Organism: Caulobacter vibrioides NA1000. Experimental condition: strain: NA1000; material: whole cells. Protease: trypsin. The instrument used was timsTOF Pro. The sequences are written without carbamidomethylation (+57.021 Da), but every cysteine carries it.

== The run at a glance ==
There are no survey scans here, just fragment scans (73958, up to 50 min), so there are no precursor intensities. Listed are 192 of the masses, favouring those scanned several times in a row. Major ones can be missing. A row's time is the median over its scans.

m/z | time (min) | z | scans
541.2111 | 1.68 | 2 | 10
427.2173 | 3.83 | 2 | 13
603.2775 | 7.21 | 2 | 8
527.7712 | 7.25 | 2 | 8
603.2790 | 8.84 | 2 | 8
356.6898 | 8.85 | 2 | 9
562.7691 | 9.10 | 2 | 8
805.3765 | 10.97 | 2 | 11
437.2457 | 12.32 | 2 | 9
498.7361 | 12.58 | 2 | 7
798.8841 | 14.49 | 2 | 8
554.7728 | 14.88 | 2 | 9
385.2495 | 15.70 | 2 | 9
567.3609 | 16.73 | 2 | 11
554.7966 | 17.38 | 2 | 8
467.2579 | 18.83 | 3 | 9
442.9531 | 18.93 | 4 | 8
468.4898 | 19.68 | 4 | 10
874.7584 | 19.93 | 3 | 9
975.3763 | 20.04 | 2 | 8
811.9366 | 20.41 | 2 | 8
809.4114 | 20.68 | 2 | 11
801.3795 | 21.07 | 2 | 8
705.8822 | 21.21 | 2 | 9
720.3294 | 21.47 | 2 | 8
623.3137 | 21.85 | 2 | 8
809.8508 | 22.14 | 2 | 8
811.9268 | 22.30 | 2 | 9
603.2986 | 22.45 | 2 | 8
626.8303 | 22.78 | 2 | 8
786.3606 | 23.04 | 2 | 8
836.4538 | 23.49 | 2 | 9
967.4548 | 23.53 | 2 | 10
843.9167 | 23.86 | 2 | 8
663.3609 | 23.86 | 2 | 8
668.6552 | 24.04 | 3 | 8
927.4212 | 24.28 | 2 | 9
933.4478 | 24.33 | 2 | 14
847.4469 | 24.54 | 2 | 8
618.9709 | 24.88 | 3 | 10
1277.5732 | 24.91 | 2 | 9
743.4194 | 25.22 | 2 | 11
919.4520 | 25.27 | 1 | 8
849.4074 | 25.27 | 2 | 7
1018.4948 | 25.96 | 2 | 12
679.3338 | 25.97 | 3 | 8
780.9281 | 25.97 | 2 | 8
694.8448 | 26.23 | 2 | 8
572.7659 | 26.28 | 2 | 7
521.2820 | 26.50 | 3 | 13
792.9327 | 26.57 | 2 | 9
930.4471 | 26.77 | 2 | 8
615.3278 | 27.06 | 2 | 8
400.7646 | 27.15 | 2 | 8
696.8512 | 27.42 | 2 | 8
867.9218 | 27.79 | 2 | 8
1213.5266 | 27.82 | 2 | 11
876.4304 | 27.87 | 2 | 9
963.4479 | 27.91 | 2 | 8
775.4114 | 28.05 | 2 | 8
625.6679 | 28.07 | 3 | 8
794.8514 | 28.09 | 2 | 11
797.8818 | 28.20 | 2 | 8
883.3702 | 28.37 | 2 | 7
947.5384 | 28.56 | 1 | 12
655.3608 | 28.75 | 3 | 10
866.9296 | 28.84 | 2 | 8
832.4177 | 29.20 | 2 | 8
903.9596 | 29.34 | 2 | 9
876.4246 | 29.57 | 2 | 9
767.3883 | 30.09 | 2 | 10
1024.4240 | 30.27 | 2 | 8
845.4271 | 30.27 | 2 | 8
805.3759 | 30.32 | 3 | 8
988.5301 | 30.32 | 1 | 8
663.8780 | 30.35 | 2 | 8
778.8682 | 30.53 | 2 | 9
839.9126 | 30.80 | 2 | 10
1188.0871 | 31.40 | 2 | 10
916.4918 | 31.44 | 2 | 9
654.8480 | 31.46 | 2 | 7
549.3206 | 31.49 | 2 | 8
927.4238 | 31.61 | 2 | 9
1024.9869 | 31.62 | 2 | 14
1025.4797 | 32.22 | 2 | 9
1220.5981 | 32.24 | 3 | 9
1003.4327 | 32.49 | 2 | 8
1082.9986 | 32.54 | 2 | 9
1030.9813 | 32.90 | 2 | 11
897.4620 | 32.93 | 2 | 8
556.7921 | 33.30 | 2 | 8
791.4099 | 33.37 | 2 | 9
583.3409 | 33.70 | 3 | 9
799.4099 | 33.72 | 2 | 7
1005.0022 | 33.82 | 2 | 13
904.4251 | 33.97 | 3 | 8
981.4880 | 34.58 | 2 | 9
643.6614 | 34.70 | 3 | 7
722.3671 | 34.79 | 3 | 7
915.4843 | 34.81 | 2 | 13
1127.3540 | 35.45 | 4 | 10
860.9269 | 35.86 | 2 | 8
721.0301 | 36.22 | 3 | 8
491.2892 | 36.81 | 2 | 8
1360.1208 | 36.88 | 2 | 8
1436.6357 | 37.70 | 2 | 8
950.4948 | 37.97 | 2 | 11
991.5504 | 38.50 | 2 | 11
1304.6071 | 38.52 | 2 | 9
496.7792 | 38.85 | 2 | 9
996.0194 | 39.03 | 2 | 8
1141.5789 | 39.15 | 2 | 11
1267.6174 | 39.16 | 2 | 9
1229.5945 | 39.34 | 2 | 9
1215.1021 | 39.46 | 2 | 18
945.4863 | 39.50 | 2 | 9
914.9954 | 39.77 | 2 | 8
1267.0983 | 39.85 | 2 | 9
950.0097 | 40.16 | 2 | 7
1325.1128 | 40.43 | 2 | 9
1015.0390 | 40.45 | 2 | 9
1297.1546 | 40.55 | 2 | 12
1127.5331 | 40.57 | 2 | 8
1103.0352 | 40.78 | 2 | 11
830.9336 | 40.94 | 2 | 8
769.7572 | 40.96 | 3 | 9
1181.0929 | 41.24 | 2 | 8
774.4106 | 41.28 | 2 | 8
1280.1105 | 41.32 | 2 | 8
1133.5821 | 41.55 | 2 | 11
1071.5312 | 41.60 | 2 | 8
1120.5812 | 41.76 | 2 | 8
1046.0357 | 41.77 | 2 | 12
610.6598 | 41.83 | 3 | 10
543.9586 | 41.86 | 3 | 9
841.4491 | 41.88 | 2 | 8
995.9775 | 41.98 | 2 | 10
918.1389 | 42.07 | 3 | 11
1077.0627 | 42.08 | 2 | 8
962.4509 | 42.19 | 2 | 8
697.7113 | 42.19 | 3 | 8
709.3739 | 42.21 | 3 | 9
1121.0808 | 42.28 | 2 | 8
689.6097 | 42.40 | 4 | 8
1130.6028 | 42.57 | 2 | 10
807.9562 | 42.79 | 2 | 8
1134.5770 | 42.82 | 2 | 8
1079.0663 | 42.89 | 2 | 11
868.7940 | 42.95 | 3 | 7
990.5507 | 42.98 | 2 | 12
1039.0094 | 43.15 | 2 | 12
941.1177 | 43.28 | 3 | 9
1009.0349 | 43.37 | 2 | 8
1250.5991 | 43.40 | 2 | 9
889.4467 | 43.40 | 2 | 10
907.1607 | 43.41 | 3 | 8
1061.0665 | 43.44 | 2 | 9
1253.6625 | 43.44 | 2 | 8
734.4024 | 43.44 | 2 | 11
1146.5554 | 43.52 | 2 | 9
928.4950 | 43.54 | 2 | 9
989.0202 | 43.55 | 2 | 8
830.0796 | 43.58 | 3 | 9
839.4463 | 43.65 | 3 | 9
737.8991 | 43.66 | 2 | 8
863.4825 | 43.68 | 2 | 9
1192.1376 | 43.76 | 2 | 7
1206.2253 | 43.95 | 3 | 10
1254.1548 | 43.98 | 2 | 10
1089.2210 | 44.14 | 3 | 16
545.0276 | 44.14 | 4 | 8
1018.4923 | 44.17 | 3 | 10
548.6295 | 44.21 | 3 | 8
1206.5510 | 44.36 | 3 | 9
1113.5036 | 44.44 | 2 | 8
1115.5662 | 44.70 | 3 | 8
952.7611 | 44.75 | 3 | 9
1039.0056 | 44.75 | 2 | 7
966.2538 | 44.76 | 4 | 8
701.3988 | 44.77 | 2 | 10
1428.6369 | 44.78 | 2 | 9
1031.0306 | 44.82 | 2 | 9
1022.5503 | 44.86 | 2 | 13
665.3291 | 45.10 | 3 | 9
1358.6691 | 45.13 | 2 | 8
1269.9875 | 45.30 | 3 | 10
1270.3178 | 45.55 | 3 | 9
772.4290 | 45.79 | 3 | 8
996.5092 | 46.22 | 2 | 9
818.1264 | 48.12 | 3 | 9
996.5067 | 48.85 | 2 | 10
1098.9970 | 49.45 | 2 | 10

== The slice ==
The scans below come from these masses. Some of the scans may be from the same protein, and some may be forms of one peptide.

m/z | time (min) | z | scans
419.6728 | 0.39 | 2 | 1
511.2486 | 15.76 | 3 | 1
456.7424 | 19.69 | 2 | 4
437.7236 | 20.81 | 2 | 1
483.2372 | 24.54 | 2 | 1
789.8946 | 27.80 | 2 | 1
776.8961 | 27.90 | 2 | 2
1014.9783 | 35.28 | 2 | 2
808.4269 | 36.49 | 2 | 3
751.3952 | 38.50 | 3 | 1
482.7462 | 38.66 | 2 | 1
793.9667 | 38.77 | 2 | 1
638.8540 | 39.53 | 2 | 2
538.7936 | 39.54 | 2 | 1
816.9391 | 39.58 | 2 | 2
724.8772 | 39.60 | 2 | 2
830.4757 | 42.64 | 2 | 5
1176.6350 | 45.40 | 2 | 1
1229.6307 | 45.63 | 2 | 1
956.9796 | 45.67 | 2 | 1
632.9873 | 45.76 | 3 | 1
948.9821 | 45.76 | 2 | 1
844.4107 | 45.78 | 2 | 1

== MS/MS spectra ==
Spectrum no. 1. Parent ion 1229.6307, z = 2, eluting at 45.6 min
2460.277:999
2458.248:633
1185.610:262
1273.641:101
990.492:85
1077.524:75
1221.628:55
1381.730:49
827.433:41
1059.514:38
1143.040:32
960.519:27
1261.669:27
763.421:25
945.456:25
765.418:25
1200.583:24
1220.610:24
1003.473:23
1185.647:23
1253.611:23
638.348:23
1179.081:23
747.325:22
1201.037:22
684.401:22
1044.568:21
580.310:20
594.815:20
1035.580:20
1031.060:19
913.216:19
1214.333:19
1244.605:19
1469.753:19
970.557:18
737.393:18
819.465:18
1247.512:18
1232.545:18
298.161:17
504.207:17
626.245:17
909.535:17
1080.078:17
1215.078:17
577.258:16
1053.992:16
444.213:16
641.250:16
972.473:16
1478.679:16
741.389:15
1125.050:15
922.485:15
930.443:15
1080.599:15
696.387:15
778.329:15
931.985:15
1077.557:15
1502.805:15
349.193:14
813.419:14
Proposed peptide: LVNLSEGGGYSPVPPPMPVFAMAK
P(correct): 90%
Alternative assignments: -
Peaks accounted for:
- 349.193: y3
- 444.213: int(NLSE)
- 638.348: b6-H2O
- 763.421: y7
- 827.433: b9
- 972.473: b10-H2O
- 990.492: b10
- 1059.514: b11-H2O
- 1077.524: b11
- 1185.610: y11
- 1220.610: parent-H2O++
- 1273.641: b13
- 1381.730: y13
- 2458.248: parent

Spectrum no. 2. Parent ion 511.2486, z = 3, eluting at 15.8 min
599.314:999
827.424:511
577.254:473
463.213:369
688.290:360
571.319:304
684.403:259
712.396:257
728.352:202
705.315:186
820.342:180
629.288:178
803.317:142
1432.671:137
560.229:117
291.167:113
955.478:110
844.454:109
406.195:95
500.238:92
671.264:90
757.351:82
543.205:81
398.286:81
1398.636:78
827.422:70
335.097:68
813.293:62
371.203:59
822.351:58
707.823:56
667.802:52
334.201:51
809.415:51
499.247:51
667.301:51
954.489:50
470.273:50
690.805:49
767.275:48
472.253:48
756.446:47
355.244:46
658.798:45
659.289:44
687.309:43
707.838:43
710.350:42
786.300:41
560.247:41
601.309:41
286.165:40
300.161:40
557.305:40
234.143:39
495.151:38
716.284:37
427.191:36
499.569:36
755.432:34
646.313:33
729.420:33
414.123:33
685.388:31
Proposed peptide: VVRDELDQNGDGSK
P(correct): 99%
Alternative assignments: -
Peaks accounted for:
- 234.143: y2
- 291.167: y3
- 300.161: b5++
- 355.244: b3
- 371.203: int(VRD)
- 406.195: y4
- 463.213: y5
- 470.273: b4
- 560.229: y6-NH3
- 571.319: a5
- 577.254: y6
- 599.314: b5
- 658.798: y12-NH3++
- 667.301: y12++
- 667.802: y12++ M+1
- 684.403: a6
- 687.309: y7-H2O
- 688.290: y7-NH3
- 705.315: y7
- 707.838: y13-H2O++
- 712.396: b6
- 803.317: y8-NH3
- 809.415: b7-H2O
- 820.342: y8
- 827.424: b7
- 955.478: b8
- 1432.671: y13

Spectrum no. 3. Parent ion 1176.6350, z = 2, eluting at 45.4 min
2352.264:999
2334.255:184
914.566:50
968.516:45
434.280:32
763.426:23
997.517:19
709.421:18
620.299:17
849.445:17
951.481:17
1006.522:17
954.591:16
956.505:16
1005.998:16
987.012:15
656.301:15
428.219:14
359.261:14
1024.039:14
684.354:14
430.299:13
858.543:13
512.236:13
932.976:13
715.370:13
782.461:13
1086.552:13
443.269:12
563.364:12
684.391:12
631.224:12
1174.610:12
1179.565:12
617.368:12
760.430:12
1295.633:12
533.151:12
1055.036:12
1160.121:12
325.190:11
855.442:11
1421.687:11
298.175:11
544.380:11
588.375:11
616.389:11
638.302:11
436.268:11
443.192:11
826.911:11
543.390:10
Proposed peptide: QPLLSLGAEDEEGVGGVSALALVK
P(correct): 60%
Alternative assignments: -
Peaks accounted for:
- 359.261: y3
- 430.299: y4
- 434.280: b4-H2O
- 543.390: y5
- 709.421: b7
- 763.426: b8-NH3
- 914.566: y10
- 1006.522: b10-H2O
- 1421.687: b14-NH3
- 2352.264: parent

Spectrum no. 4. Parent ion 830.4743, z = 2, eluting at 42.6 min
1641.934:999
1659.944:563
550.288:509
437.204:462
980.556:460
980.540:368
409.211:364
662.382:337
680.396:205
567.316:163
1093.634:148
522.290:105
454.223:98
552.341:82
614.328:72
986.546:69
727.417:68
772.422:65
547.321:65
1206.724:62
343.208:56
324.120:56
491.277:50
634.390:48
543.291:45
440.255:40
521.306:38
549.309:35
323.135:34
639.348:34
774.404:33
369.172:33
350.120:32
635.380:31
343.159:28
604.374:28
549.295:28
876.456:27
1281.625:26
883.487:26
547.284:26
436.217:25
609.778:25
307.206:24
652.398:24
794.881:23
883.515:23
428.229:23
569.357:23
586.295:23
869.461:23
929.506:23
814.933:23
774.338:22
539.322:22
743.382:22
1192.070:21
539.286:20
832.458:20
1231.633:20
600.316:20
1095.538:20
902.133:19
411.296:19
Proposed peptide: QPDLLIPGVIAAEPAR
P(correct): 99%
Alternative assignments: -
Peaks accounted for:
- 323.135: b3-H2O
- 324.120: b3-NH3
- 343.208: y3
- 436.217: b4-H2O
- 437.204: b4-NH3
- 454.223: b4
- 539.322: a5
- 543.291: y5
- 547.321: y11++
- 549.309: b5-H2O
- 550.288: b5-NH3
- 552.341: int(PDLLI)
- 567.316: b5
- 614.328: y6
- 662.382: b6-H2O
- 680.396: b6
- 727.417: y7
- 883.487: y9
- 980.556: y10
- 1093.634: y11
- 1206.724: y12
- 1659.944: parent

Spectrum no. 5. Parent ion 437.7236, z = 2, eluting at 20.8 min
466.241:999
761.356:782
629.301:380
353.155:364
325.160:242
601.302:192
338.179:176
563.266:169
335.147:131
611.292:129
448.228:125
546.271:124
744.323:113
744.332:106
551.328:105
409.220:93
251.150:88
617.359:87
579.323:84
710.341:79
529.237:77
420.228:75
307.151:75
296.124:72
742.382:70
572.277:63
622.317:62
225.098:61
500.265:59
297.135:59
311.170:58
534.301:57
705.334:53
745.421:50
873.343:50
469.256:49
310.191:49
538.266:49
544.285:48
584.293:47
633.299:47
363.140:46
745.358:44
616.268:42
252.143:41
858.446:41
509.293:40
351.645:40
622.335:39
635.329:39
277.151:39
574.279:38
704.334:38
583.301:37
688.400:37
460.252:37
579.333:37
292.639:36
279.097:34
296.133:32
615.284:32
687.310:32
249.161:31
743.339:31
Proposed peptide: IGASHLYN
P(correct): 99%
Alternative assignments: -
Peaks accounted for:
- 225.098: int(SH)
- 251.150: int(HL)
- 279.097: y2-NH3
- 296.124: y2
- 296.133: int(ASH)
- 311.170: b4-H2O
- 338.179: int(SHL)
- 353.155: int(GASH)
- 409.220: int(ASHL)
- 448.228: b5-H2O
- 466.241: b5
- 529.237: y4-NH3
- 546.271: y4
- 551.328: a6
- 579.323: b6
- 615.284: y5-H2O
- 616.268: y5-NH3
- 633.299: y5
- 687.310: y6-NH3
- 704.334: y6
- 742.382: b7
- 743.339: y7-H2O
- 744.332: y7-NH3
- 761.356: y7

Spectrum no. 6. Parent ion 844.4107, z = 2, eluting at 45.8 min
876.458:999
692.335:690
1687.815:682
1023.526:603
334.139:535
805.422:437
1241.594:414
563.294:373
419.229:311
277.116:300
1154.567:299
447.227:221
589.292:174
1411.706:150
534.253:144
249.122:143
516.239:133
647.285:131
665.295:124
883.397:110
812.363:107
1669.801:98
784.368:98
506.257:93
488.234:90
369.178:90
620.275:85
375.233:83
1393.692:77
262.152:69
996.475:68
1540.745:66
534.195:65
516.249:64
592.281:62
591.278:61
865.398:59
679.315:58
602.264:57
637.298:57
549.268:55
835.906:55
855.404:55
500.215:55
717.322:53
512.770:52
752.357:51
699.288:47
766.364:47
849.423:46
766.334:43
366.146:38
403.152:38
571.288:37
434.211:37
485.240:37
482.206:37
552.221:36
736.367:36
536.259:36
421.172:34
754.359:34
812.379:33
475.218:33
Proposed peptide: FEGLSMFAIEGMLSR
P(correct): 99%
Alternative assignments: -
Peaks accounted for:
- 249.122: a2
- 262.152: y2
- 277.116: b2
- 334.139: b3
- 366.146: int(SMF)
- 375.233: y3
- 419.229: a4
- 447.227: b4
- 506.257: a5
- 516.249: b5-H2O
- 534.253: b5
- 563.294: y5
- 637.298: a6
- 647.285: b6-H2O
- 665.295: b6
- 692.335: y6
- 784.368: a7
- 805.422: y7
- 812.363: b7
- 835.906: parent-NH3++
- 855.404: a8
- 865.398: b8-H2O
- 876.458: y8
- 883.397: b8
- 996.475: b9
- 1023.526: y9
- 1154.567: y10
- 1241.594: y11
- 1393.692: y13-H2O
- 1411.706: y13
- 1540.745: y14
- 1687.815: parent

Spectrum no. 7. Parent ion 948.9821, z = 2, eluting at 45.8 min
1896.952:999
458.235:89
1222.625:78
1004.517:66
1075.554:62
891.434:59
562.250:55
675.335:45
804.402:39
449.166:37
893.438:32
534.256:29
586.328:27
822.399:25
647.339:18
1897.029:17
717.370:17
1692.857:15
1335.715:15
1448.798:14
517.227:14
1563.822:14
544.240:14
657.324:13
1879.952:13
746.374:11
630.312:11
Proposed peptide: GFEDLLFALSSMKPADR
P(correct): 99%
Alternative assignments: -
Peaks accounted for:
- 449.166: b4
- 458.235: y4
- 534.256: a5
- 544.240: b5-H2O
- 562.250: b5
- 586.328: y5
- 647.339: a6
- 657.324: b6-H2O
- 675.335: b6
- 717.370: y6
- 804.402: y7
- 822.399: b7
- 891.434: y8
- 893.438: b8
- 1004.517: y9
- 1075.554: y10
- 1222.625: y11
- 1335.715: y12
- 1448.798: y13
- 1563.822: y14
- 1692.857: y15
- 1896.952: parent

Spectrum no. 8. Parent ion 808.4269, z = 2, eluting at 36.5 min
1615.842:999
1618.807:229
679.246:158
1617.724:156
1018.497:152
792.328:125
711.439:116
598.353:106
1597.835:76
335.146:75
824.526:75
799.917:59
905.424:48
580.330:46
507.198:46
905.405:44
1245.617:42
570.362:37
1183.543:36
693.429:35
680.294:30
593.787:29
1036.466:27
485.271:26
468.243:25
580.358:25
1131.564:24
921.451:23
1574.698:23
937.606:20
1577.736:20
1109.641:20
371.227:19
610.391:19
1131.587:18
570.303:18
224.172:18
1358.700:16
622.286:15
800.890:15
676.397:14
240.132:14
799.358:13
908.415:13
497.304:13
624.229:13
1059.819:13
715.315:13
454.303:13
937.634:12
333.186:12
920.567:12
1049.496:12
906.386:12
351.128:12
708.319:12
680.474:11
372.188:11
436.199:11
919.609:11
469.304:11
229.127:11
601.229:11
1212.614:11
Proposed peptide: EKLNIIIIGDGDCR
P(correct): 99%
Alternative assignments: -
Peaks accounted for:
- 240.132: b2-H2O
- 335.146: y2
- 371.227: b3
- 454.303: int(LNII)
- 468.243: b4-NH3
- 469.304: b8++
- 485.271: b4
- 507.198: y4
- 570.362: a5
- 598.353: b5
- 679.246: y6
- 693.429: b6-H2O
- 711.439: b6
- 792.328: y7
- 799.917: parent-NH3++
- 824.526: b7
- 905.424: y8
- 919.609: b8-H2O
- 920.567: b8-NH3
- 937.606: b8
- 1018.497: y9
- 1109.641: b10
- 1131.587: y10
- 1245.617: y11
- 1358.700: y12
- 1615.842: parent

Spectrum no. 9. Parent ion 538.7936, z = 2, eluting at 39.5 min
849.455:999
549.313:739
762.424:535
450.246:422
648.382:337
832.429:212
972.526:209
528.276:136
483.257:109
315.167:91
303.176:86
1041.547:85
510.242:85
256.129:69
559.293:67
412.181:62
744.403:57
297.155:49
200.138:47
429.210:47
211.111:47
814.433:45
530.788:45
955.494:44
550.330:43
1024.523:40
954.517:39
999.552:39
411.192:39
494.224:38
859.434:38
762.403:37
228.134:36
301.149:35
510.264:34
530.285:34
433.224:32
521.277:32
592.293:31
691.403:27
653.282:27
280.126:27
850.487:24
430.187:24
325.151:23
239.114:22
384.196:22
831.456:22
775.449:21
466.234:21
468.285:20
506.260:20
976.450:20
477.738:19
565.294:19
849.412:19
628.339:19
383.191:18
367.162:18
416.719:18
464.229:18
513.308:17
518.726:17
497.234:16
Proposed peptide: NLSNVVFAGR
P(correct): 99%
Alternative assignments: -
Peaks accounted for:
- 200.138: a2
- 211.111: b2-NH3
- 228.134: b2
- 297.155: b3-H2O
- 301.149: int(SNV)
- 303.176: y3
- 315.167: b3
- 412.181: b4-NH3
- 416.719: y8-NH3++
- 429.210: b4
- 433.224: y4-NH3
- 450.246: y4
- 510.264: b5-H2O
- 528.276: b5
- 530.285: parent-NH3++
- 549.313: y5
- 648.382: y6
- 762.424: y7
- 832.429: y8-NH3
- 849.455: y8

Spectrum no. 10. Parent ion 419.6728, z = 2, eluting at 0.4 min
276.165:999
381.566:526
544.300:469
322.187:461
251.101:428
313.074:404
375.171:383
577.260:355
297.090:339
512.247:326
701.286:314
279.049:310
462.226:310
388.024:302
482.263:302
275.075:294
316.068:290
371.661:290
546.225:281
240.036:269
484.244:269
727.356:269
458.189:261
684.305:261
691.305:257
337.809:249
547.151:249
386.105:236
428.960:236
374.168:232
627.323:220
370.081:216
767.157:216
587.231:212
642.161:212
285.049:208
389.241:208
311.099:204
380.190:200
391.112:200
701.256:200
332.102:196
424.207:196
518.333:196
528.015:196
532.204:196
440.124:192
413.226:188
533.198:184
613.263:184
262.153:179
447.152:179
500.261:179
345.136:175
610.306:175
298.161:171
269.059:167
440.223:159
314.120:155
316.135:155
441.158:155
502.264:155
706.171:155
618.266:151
Proposed peptide: M(ox)NDADTR
P(correct): 90%
Alternative assignments: -
Peaks accounted for:
- 276.165: y2
- 374.168: y3-NH3
- 462.226: y4
- 577.260: y5
- 691.305: y6

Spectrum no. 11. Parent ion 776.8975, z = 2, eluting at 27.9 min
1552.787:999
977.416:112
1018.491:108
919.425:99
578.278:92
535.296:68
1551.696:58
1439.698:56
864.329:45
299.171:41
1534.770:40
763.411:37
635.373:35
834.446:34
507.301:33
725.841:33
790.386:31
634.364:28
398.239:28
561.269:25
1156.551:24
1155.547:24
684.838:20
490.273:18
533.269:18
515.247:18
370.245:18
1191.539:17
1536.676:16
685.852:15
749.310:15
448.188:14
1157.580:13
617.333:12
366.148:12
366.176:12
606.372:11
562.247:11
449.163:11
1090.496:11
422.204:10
Proposed peptide: IANVHVEAWQETR
P(correct): 99%
Alternative assignments: -
Peaks accounted for:
- 299.171: b3
- 366.176: int(HVE)
- 370.245: a4
- 398.239: b4
- 507.301: a5
- 533.269: y4
- 535.296: b5
- 578.278: y9++
- 606.372: a6
- 617.333: b6-NH3
- 634.364: b6
- 684.838: y11++
- 763.411: b7
- 790.386: y6
- 834.446: b8
- 919.425: y7
- 1018.491: y8
- 1155.547: y9
- 1156.551: y9 M+1
- 1439.698: y12
- 1552.787: parent

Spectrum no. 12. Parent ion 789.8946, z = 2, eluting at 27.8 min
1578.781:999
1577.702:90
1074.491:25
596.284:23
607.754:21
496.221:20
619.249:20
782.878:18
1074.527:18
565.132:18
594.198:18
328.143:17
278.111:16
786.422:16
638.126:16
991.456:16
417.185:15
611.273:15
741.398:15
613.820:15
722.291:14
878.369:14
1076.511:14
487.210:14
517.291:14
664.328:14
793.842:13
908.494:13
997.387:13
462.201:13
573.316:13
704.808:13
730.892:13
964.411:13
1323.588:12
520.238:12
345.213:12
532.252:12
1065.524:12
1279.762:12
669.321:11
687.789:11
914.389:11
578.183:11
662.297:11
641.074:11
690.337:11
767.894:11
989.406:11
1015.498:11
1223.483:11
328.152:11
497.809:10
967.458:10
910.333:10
Proposed peptide: REMSDATSIAAGELK
P(correct): 90%
Alternative assignments: -
Peaks accounted for:
- 417.185: b3
- 496.221: b9++
- 517.291: y5
- 619.249: b5
- 878.369: b8
- 991.456: b9

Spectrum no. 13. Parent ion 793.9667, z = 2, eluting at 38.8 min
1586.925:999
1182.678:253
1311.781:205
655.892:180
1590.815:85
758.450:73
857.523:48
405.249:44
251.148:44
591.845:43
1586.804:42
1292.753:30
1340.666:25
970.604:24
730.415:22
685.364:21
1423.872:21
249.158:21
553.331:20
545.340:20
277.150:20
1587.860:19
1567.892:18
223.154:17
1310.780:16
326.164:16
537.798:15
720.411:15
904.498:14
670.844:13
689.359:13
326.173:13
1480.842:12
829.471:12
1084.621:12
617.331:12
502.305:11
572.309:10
Proposed peptide: YIKPDLVNVVTLGR
P(correct): 99%
Alternative assignments: -
Peaks accounted for:
- 249.158: a2
- 277.150: b2
- 326.173: int(PDL)
- 405.249: b3
- 502.305: b4
- 545.340: y5
- 591.845: y11++
- 617.331: b5
- 655.892: y12++
- 730.415: b6
- 758.450: y7
- 829.471: b7
- 857.523: y8
- 970.604: y9
- 1182.678: y11
- 1292.753: y12-H2O
- 1310.780: y12
- 1423.872: y13
- 1586.925: parent

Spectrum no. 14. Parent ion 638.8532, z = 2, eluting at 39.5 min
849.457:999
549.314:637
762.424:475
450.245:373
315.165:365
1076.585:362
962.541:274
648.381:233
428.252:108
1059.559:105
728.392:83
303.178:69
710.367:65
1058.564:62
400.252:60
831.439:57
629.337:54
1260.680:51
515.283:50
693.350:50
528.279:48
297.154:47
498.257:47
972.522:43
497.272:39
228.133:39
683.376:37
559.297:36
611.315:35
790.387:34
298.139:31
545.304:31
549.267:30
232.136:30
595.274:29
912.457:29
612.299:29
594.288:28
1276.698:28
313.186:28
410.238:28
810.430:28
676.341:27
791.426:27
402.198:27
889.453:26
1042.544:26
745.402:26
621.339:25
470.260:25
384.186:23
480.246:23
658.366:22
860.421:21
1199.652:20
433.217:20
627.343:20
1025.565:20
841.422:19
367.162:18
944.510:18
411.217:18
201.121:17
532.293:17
Against scan 9, this peptide measures about 200.12 Da heavier. Recurring here: that scan's y3, y4, y5, y6, y7 and y8. Moved by the same mass: scan 9's b2 to 428.252 (b4 here), b3 to 515.283 (b5 here), b5 to 728.392 (b7 here).
Proposed peptide: SLNLSNVVFAGR
P(correct): 99%
Alternative assignments: -
Peaks accounted for:
- 201.121: b2
- 228.133: int(LN)
- 297.154: b3-H2O
- 298.139: b3-NH3
- 303.178: y3
- 313.186: int(NVV)
- 315.165: b3
- 400.252: a4
- 410.238: b4-H2O
- 428.252: b4
- 433.217: y4-NH3
- 450.245: y4
- 497.272: b5-H2O
- 498.257: b5-NH3
- 515.283: b5
- 532.293: y5-NH3
- 549.314: y5
- 611.315: b6-H2O
- 612.299: b6-NH3
- 648.381: y6
- 728.392: b7
- 745.402: y7-NH3
- 762.424: y7
- 810.430: b8-NH3
- 831.439: y8-H2O
- 849.457: y8
- 962.541: y9
- 1058.564: y10-H2O
- 1059.559: y10-NH3
- 1076.585: y10
- 1276.698: parent
Probably co-isolated: KWPETQAAIVNMVEAAR, charge 3, m/z 638.67; its peaks: y5 545.304, y6 676.341, y7 790.387, b7 841.422, y8 889.453, b8 912.457

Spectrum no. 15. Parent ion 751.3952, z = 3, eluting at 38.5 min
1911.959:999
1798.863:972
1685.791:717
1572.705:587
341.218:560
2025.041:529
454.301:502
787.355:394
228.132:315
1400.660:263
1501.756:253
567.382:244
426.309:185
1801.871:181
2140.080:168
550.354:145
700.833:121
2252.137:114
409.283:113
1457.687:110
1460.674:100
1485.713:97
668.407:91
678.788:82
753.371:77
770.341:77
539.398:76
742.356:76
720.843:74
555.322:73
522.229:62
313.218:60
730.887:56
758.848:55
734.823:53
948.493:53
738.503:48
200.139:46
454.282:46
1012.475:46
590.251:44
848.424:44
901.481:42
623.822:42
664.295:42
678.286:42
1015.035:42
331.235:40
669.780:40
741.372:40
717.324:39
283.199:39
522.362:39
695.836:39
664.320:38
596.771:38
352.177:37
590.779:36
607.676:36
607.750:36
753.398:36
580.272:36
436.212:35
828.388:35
Proposed peptide: LNIIIIGDGDCREDLSHLAK
P(correct): 90%
Alternative assignments: -
Peaks accounted for:
- 200.139: a2
- 228.132: b2
- 331.235: y3
- 341.218: b3
- 426.309: a4
- 454.301: b4
- 550.354: b5-NH3
- 555.322: y5
- 567.382: b5
- 668.407: y6
- 700.833: y12++
- 1400.660: y12
- 1572.705: y14
- 1685.791: y15
- 1798.863: y16
- 1911.959: y17
- 2025.041: y18

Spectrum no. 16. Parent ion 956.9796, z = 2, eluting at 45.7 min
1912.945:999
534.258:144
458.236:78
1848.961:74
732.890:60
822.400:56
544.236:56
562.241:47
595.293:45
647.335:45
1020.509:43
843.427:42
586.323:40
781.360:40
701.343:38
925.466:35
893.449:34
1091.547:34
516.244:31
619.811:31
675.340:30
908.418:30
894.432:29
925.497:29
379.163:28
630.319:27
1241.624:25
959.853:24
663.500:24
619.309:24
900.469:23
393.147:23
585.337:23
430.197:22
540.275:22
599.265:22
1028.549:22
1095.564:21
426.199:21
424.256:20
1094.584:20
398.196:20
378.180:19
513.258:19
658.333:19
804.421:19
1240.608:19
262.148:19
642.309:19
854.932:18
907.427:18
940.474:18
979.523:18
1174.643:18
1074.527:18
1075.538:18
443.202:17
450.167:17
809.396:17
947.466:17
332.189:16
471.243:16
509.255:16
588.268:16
Against scan 7, this peptide measures about 16.00 Da heavier. The peaks in common include scan 7's b5, b6, b7, b8, y4 and y5. Shifted by that mass: scan 7's y8 to 907.427, y9 to 1020.509, y10 to 1091.547.
Proposed peptide: GFEDLLFALSSM(ox)KPADR
P(correct): 99%
Alternative assignments: -
Peaks accounted for:
- 458.236: y4
- 471.243: int(EDLL)
- 534.258: a5
- 544.236: b5-H2O
- 562.241: b5
- 586.323: y5
- 619.811: y11++
- 647.335: a6
- 675.340: b6
- 732.890: y13++
- 822.400: b7
- 843.427: y8-CH4SO
- 854.932: y15++
- 893.449: b8
- 907.427: y8
- 1020.509: y9
- 1074.527: y10-NH3
- 1075.538: b10-H2O
- 1091.547: y10
- 1912.945: parent

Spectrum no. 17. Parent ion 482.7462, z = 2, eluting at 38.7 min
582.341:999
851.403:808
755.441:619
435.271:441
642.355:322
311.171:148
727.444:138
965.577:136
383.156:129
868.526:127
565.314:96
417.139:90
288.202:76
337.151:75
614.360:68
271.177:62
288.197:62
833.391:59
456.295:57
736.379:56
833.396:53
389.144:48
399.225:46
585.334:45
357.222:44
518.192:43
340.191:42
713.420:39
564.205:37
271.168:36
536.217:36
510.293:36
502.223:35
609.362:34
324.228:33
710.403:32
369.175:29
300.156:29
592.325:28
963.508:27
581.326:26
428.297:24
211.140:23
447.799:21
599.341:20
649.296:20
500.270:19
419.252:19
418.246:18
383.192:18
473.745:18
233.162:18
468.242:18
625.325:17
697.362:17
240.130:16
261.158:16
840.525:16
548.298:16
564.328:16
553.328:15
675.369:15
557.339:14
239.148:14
Proposed peptide: LD(-h2o)GDFFLR
P(correct): 75%
Alternative assignments: LDGD(-h2o)FFLR - 10%
Peaks accounted for, taking the likeliest candidate:
- 233.162: int(FL-CO)
- 240.130: a3
- 261.158: int(FL)
- 271.177: y2-NH3
- 288.202: y2
- 383.156: b4
- 417.139: int(D(-h2o)GDF)
- 418.246: y3-NH3
- 435.271: y3
- 473.745: parent-H2O++
- 564.328: y4-H2O
- 565.314: y4-NH3
- 582.341: y4
- 697.362: y5
- 736.379: y6-H2O
- 833.396: y7-H2O
- 851.403: y7

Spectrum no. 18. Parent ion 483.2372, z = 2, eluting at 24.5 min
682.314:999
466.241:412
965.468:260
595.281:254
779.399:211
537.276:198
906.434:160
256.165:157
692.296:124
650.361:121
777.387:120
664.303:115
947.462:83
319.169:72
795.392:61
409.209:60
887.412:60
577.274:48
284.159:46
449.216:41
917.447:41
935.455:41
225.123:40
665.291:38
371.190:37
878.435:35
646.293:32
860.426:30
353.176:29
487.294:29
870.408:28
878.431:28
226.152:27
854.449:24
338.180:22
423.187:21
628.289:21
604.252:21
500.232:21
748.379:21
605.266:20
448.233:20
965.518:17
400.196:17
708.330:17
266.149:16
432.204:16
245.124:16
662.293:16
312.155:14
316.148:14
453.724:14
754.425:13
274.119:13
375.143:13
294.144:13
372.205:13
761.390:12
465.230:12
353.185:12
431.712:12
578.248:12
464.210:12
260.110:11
Proposed peptide: ST(-h2o)LSEFGSR
P(correct): 75%
Alternative assignments: S(-h2o)TLSEFGSR - 10%
Peaks accounted for, taking the likeliest candidate:
- 245.124: y2-NH3
- 256.165: a3
- 266.149: b3-H2O
- 284.159: b3
- 319.169: y3
- 353.185: b4-H2O
- 371.190: b4
- 448.233: y4-H2O
- 449.216: y4-NH3
- 466.241: y4
- 500.232: b5
- 577.274: y5-H2O
- 578.248: y5-NH3
- 595.281: y5
- 664.303: y6-H2O
- 665.291: y6-NH3
- 682.314: y6
- 777.387: y7-H2O
- 795.392: y7
- 860.426: y8-H2O
- 878.435: y8
- 965.468: parent

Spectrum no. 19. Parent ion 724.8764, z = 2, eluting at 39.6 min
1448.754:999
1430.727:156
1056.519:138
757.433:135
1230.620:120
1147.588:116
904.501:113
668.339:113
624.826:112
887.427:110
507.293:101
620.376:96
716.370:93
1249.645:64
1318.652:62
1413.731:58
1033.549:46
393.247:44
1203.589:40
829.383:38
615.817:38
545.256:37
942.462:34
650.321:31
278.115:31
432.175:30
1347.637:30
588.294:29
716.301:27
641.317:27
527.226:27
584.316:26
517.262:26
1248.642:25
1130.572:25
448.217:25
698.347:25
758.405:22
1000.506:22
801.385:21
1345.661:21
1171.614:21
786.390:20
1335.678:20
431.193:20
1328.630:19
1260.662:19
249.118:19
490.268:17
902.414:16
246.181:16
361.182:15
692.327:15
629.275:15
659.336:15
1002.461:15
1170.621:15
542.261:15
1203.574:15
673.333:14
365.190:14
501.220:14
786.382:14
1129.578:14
Proposed peptide: LSTNEFHLNFVK
P(correct): 99%
Alternative assignments: -
Peaks accounted for:
- 246.181: y2
- 365.190: int(HLN)
- 393.247: y3
- 432.175: int(STNE)
- 490.268: y4-NH3
- 507.293: y4
- 517.262: a5
- 545.256: b5
- 615.817: y10-H2O++
- 620.376: y5
- 624.826: y10++
- 659.336: y11-H2O++
- 668.339: y11++
- 692.327: b6
- 716.370: parent-NH3++
- 757.433: y6
- 801.385: a7
- 829.383: b7
- 904.501: y7
- 942.462: b8
- 1033.549: y8
- 1056.519: b9
- 1129.578: y9-H2O
- 1130.572: y9-NH3
- 1147.588: y9
- 1203.574: b10
- 1230.620: y10-H2O
- 1248.642: y10
- 1318.652: y11-NH3
- 1335.678: y11
- 1448.754: parent

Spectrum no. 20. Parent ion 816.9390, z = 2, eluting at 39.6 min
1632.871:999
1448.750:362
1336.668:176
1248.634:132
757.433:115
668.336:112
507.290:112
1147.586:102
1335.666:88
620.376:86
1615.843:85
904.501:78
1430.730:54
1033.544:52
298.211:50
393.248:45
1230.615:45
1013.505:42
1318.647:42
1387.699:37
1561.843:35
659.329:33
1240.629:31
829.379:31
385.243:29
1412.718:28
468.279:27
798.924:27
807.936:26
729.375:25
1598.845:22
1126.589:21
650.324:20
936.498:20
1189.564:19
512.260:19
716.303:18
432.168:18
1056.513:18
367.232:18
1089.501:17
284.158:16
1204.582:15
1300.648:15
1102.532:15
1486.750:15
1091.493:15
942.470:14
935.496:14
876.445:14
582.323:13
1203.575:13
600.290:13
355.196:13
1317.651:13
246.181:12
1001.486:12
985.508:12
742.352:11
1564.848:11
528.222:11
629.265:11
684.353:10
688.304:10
Relative to scan 19, this peptide measures about 184.13 Da heavier. Recurring here: that scan's y5, y6, y7, y8, y9, y10, y11 and y11++. Shifted by that mass: that scan's b5 to 729.375 (b7 here), b6 to 876.445 (b8 here), b7 to 1013.505 (b9 here), b8 to 1126.589 (b10 here), b9 to 1240.629 (b11 here).
Proposed peptide: AILSTNEFHLNFVK
P(correct): 99%
Alternative assignments: -
Peaks accounted for:
- 246.181: y2
- 298.211: b3
- 367.232: b4-H2O
- 385.243: b4
- 393.248: y3
- 432.168: int(STNE)
- 468.279: b5-H2O
- 507.290: y4
- 512.260: int(FHLN)
- 528.222: int(NEFH)
- 582.323: b6-H2O
- 620.376: y5
- 659.329: y11-H2O++
- 668.336: y11++
- 729.375: b7
- 757.433: y6
- 807.936: parent-H2O++
- 876.445: b8
- 904.501: y7
- 985.508: a9
- 1013.505: b9
- 1033.544: y8
- 1126.589: b10
- 1147.586: y9
- 1230.615: y10-H2O
- 1240.629: b11
- 1248.634: y10
- 1317.651: y11-H2O
- 1318.647: y11-NH3
- 1335.666: y11
- 1387.699: b12
- 1430.730: y12-H2O
- 1448.750: y12
- 1561.843: y13
- 1632.871: parent

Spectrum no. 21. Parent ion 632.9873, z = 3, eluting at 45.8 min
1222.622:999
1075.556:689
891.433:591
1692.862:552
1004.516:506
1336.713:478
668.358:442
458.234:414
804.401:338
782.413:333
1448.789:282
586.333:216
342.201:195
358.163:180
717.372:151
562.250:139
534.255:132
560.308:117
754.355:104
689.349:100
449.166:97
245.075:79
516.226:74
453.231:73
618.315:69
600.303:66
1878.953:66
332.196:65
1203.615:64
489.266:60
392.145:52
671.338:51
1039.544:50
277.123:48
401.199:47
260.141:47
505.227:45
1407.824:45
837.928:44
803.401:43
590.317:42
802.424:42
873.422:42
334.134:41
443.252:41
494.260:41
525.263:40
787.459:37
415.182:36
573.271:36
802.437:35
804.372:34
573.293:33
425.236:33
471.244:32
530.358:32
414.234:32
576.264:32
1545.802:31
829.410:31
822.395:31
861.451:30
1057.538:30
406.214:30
The same neutral mass as scan 7, at another charge and at about the same time. The peaks in common include that scan's y6, y7, y8, y9, y10, y11, y13 and y15.
Proposed peptide: GFEDLLFALSSMKPADR
P(correct): 99%
Alternative assignments: -
Peaks accounted for:
- 245.075: int(ED)
- 260.141: int(MK)
- 332.196: int(LFA)
- 342.201: int(DLL)
- 358.163: int(EDL)
- 392.145: int(FED)
- 449.166: b4
- 458.234: y4
- 471.244: int(EDLL)
- 489.266: int(DLLF)
- 505.227: int(FEDL)
- 534.255: a5
- 562.250: b5
- 586.333: y5
- 668.358: y12++
- 717.372: y6
- 782.413: y14++
- 804.401: y7
- 822.395: b7
- 837.928: y15-H2O++
- 873.422: y8-H2O
- 891.433: y8
- 1004.516: y9
- 1057.538: y10-H2O
- 1075.556: y10
- 1222.622: y11
- 1448.789: y13
- 1545.802: y14-H2O
- 1692.862: y15

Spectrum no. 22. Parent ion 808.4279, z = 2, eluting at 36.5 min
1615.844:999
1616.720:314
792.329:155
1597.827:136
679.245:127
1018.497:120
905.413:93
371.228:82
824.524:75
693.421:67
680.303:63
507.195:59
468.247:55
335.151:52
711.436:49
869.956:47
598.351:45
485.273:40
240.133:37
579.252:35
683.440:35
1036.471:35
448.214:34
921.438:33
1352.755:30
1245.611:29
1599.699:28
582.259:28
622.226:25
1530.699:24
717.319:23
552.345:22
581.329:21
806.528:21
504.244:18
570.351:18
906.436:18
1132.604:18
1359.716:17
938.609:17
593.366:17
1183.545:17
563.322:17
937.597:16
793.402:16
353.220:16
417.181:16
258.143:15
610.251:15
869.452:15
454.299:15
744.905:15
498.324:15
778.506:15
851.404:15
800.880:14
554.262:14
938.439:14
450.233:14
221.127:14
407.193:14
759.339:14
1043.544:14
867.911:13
Same precursor as scan 8 and at about the same time. The peaks in common include scan 8's b8, y2, y4, y6, y7, y8, y9 and y11.
Proposed peptide: EKLNIIIIGDGDCR
P(correct): 99%
Alternative assignments: -
Peaks accounted for:
- 240.133: b2-H2O
- 258.143: b2
- 335.151: y2
- 353.220: b3-H2O
- 371.228: b3
- 454.299: int(LNII)
- 468.247: b4-NH3
- 485.273: b4
- 507.195: y4
- 581.329: b5-NH3
- 598.351: b5
- 622.226: y5
- 679.245: y6
- 683.440: a6
- 693.421: b6-H2O
- 711.436: b6
- 792.329: y7
- 806.528: b7-H2O
- 824.524: b7
- 905.413: y8
- 937.597: b8
- 938.609: b8 M+1
- 1018.497: y9
- 1245.611: y11
- 1615.844: parent
Probably co-isolated: SPSYFDQITMDSAR, charge 2, m/z 809.36; its peaks: y4 448.214, y5 579.252, y6 680.303, y8 921.438, y9 1036.471, y10 1183.545

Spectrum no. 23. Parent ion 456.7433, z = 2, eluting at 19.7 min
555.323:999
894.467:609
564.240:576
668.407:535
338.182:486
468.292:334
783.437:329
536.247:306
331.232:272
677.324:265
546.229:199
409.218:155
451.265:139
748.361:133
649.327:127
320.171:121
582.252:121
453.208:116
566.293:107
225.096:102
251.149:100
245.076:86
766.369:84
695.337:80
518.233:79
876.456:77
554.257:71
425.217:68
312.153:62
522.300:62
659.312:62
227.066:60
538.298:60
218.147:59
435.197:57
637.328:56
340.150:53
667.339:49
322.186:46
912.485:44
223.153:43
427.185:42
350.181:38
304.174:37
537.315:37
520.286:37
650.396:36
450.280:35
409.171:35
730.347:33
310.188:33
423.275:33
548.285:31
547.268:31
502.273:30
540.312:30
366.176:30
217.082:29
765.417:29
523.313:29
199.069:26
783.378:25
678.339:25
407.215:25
Against scan 15, the neutral mass is about 1339.69 Da lighter. Shared peaks include scan 15's y3, y5 and y6.
Proposed peptide: EDLSHLAK
P(correct): 99%
Alternative assignments: -
Peaks accounted for:
- 217.082: a2
- 218.147: y2
- 223.153: int(HL-CO)
- 225.096: int(SH)
- 227.066: b2-H2O
- 245.076: b2
- 251.149: int(HL)
- 320.171: int(LSH-H2O)
- 322.186: int(HLA)
- 331.232: y3
- 338.182: int(LSH)
- 340.150: b3-H2O
- 409.218: int(SHLA)
- 427.185: b4-H2O
- 450.280: y4-H2O
- 451.265: y4-NH3
- 453.208: int(DLSH)
- 468.292: y4
- 537.315: y5-H2O
- 538.298: y5-NH3
- 554.257: a5
- 555.323: y5
- 564.240: b5-H2O
- 582.252: b5
- 650.396: y6-H2O
- 667.339: a6
- 668.407: y6
- 677.324: b6-H2O
- 695.337: b6
- 748.361: b7-H2O
- 765.417: y7-H2O
- 766.369: b7
- 783.437: y7

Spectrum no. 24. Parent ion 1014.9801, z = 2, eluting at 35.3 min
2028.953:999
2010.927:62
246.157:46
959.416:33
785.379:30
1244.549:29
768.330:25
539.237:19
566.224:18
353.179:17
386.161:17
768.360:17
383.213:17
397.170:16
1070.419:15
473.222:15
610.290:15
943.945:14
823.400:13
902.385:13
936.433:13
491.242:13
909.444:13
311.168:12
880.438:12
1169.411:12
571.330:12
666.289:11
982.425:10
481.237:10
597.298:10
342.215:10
Proposed peptide: AAENLGSAAWVGHEFQDAR
P(correct): 90%
Alternative assignments: -
Peaks accounted for:
- 246.157: y2
- 386.161: b4
- 481.237: b5-H2O
- 768.360: b9-NH3
- 785.379: b9
- 943.945: y17++
- 2028.953: parent

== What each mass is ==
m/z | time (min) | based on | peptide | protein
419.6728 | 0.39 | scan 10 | M(ox)NDADTR | PaaI-family thioesterase (A0A0H3CFV5)
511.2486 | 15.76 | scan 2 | VVRDELDQNGDGSK | Glycosyltransferase (A0A0H3C5G9)
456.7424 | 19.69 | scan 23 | EDLSHLAK | Glycosyltransferase (A0A0H3C5G9)
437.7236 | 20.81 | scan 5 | IGASHLYN | Glycosyltransferase (A0A0H3C5G9)
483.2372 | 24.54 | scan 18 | ST(-h2o)LSEFGSR (site uncertain) | Glycosyltransferase (A0A0H3C5G9)
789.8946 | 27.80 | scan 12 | REMSDATSIAAGELK | SIMPL family protein (A0A0H3CAI1)
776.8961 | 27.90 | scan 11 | IANVHVEAWQETR | PaaI-family thioesterase (A0A0H3CFV5)
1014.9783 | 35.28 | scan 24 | AAENLGSAAWVGHEFQDAR | Acetyl-coenzyme A synthetase (A0A0H3CCN3)
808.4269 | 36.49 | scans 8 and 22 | EKLNIIIIGDGDCR | Glycosyltransferase (A0A0H3C5G9)
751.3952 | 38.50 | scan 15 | LNIIIIGDGDCREDLSHLAK | Glycosyltransferase (A0A0H3C5G9)
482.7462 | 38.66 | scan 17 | LD(-h2o)GDFFLR (site uncertain) | Glycosyltransferase (A0A0H3C5G9)
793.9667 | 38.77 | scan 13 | YIKPDLVNVVTLGR | Glycosyltransferase (A0A0H3C5G9)
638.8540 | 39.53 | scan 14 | SLNLSNVVFAGR | Glycosyltransferase (A0A0H3C5G9)
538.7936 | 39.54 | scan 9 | NLSNVVFAGR | Glycosyltransferase (A0A0H3C5G9)
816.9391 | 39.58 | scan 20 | AILSTNEFHLNFVK | Glycosyltransferase (A0A0H3C5G9)
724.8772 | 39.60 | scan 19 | LSTNEFHLNFVK | Glycosyltransferase (A0A0H3C5G9)
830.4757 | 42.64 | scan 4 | QPDLLIPGVIAAEPAR | Nicotinate-nucleotide--dimethylbenzimidazole phosphoribosyltransferase (A0A0H3C745)
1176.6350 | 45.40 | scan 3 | QPLLSLGAEDEEGVGGVSALALVK (uncertain) | Nicotinate-nucleotide--dimethylbenzimidazole phosphoribosyltransferase (A0A0H3C745), if the peptide is right
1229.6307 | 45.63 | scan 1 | LVNLSEGGGYSPVPPPMPVFAMAK | SIMPL family protein (A0A0H3CAI1)
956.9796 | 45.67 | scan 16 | GFEDLLFALSSM(ox)KPADR | Glycosyltransferase (A0A0H3C5G9)
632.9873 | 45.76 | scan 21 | GFEDLLFALSSMKPADR | Glycosyltransferase (A0A0H3C5G9)
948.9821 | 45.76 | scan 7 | GFEDLLFALSSMKPADR | Glycosyltransferase (A0A0H3C5G9)
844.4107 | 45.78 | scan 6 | FEGLSMFAIEGMLSR | Glycosyltransferase (A0A0H3C5G9)

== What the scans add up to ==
- Scans 1 and 12: 2 peptides of SIMPL family protein (CCNA_02378, A0A0H3CAI1). These scans cover residues 197-235 of its 248 residues.
- Scans 2, 5, 6, 7, 8, 9, 13, 14, 15, 16, 17, 18, 19, 20, 21, 22 and 23: 14 peptides of Glycosyltransferase (CCNA_00466, A0A0H3C5G9). These scans cover residues 74-81, 171-184, 206-219, 222-235, 245-295, 317-331, 374-382 and 399-406 of its 414 residues.
- Scans 10 and 11: 2 peptides of PaaI-family thioesterase (CCNA_03761, A0A0H3CFV5). These scans cover residues 1-7 and 109-121 of its 139 residues.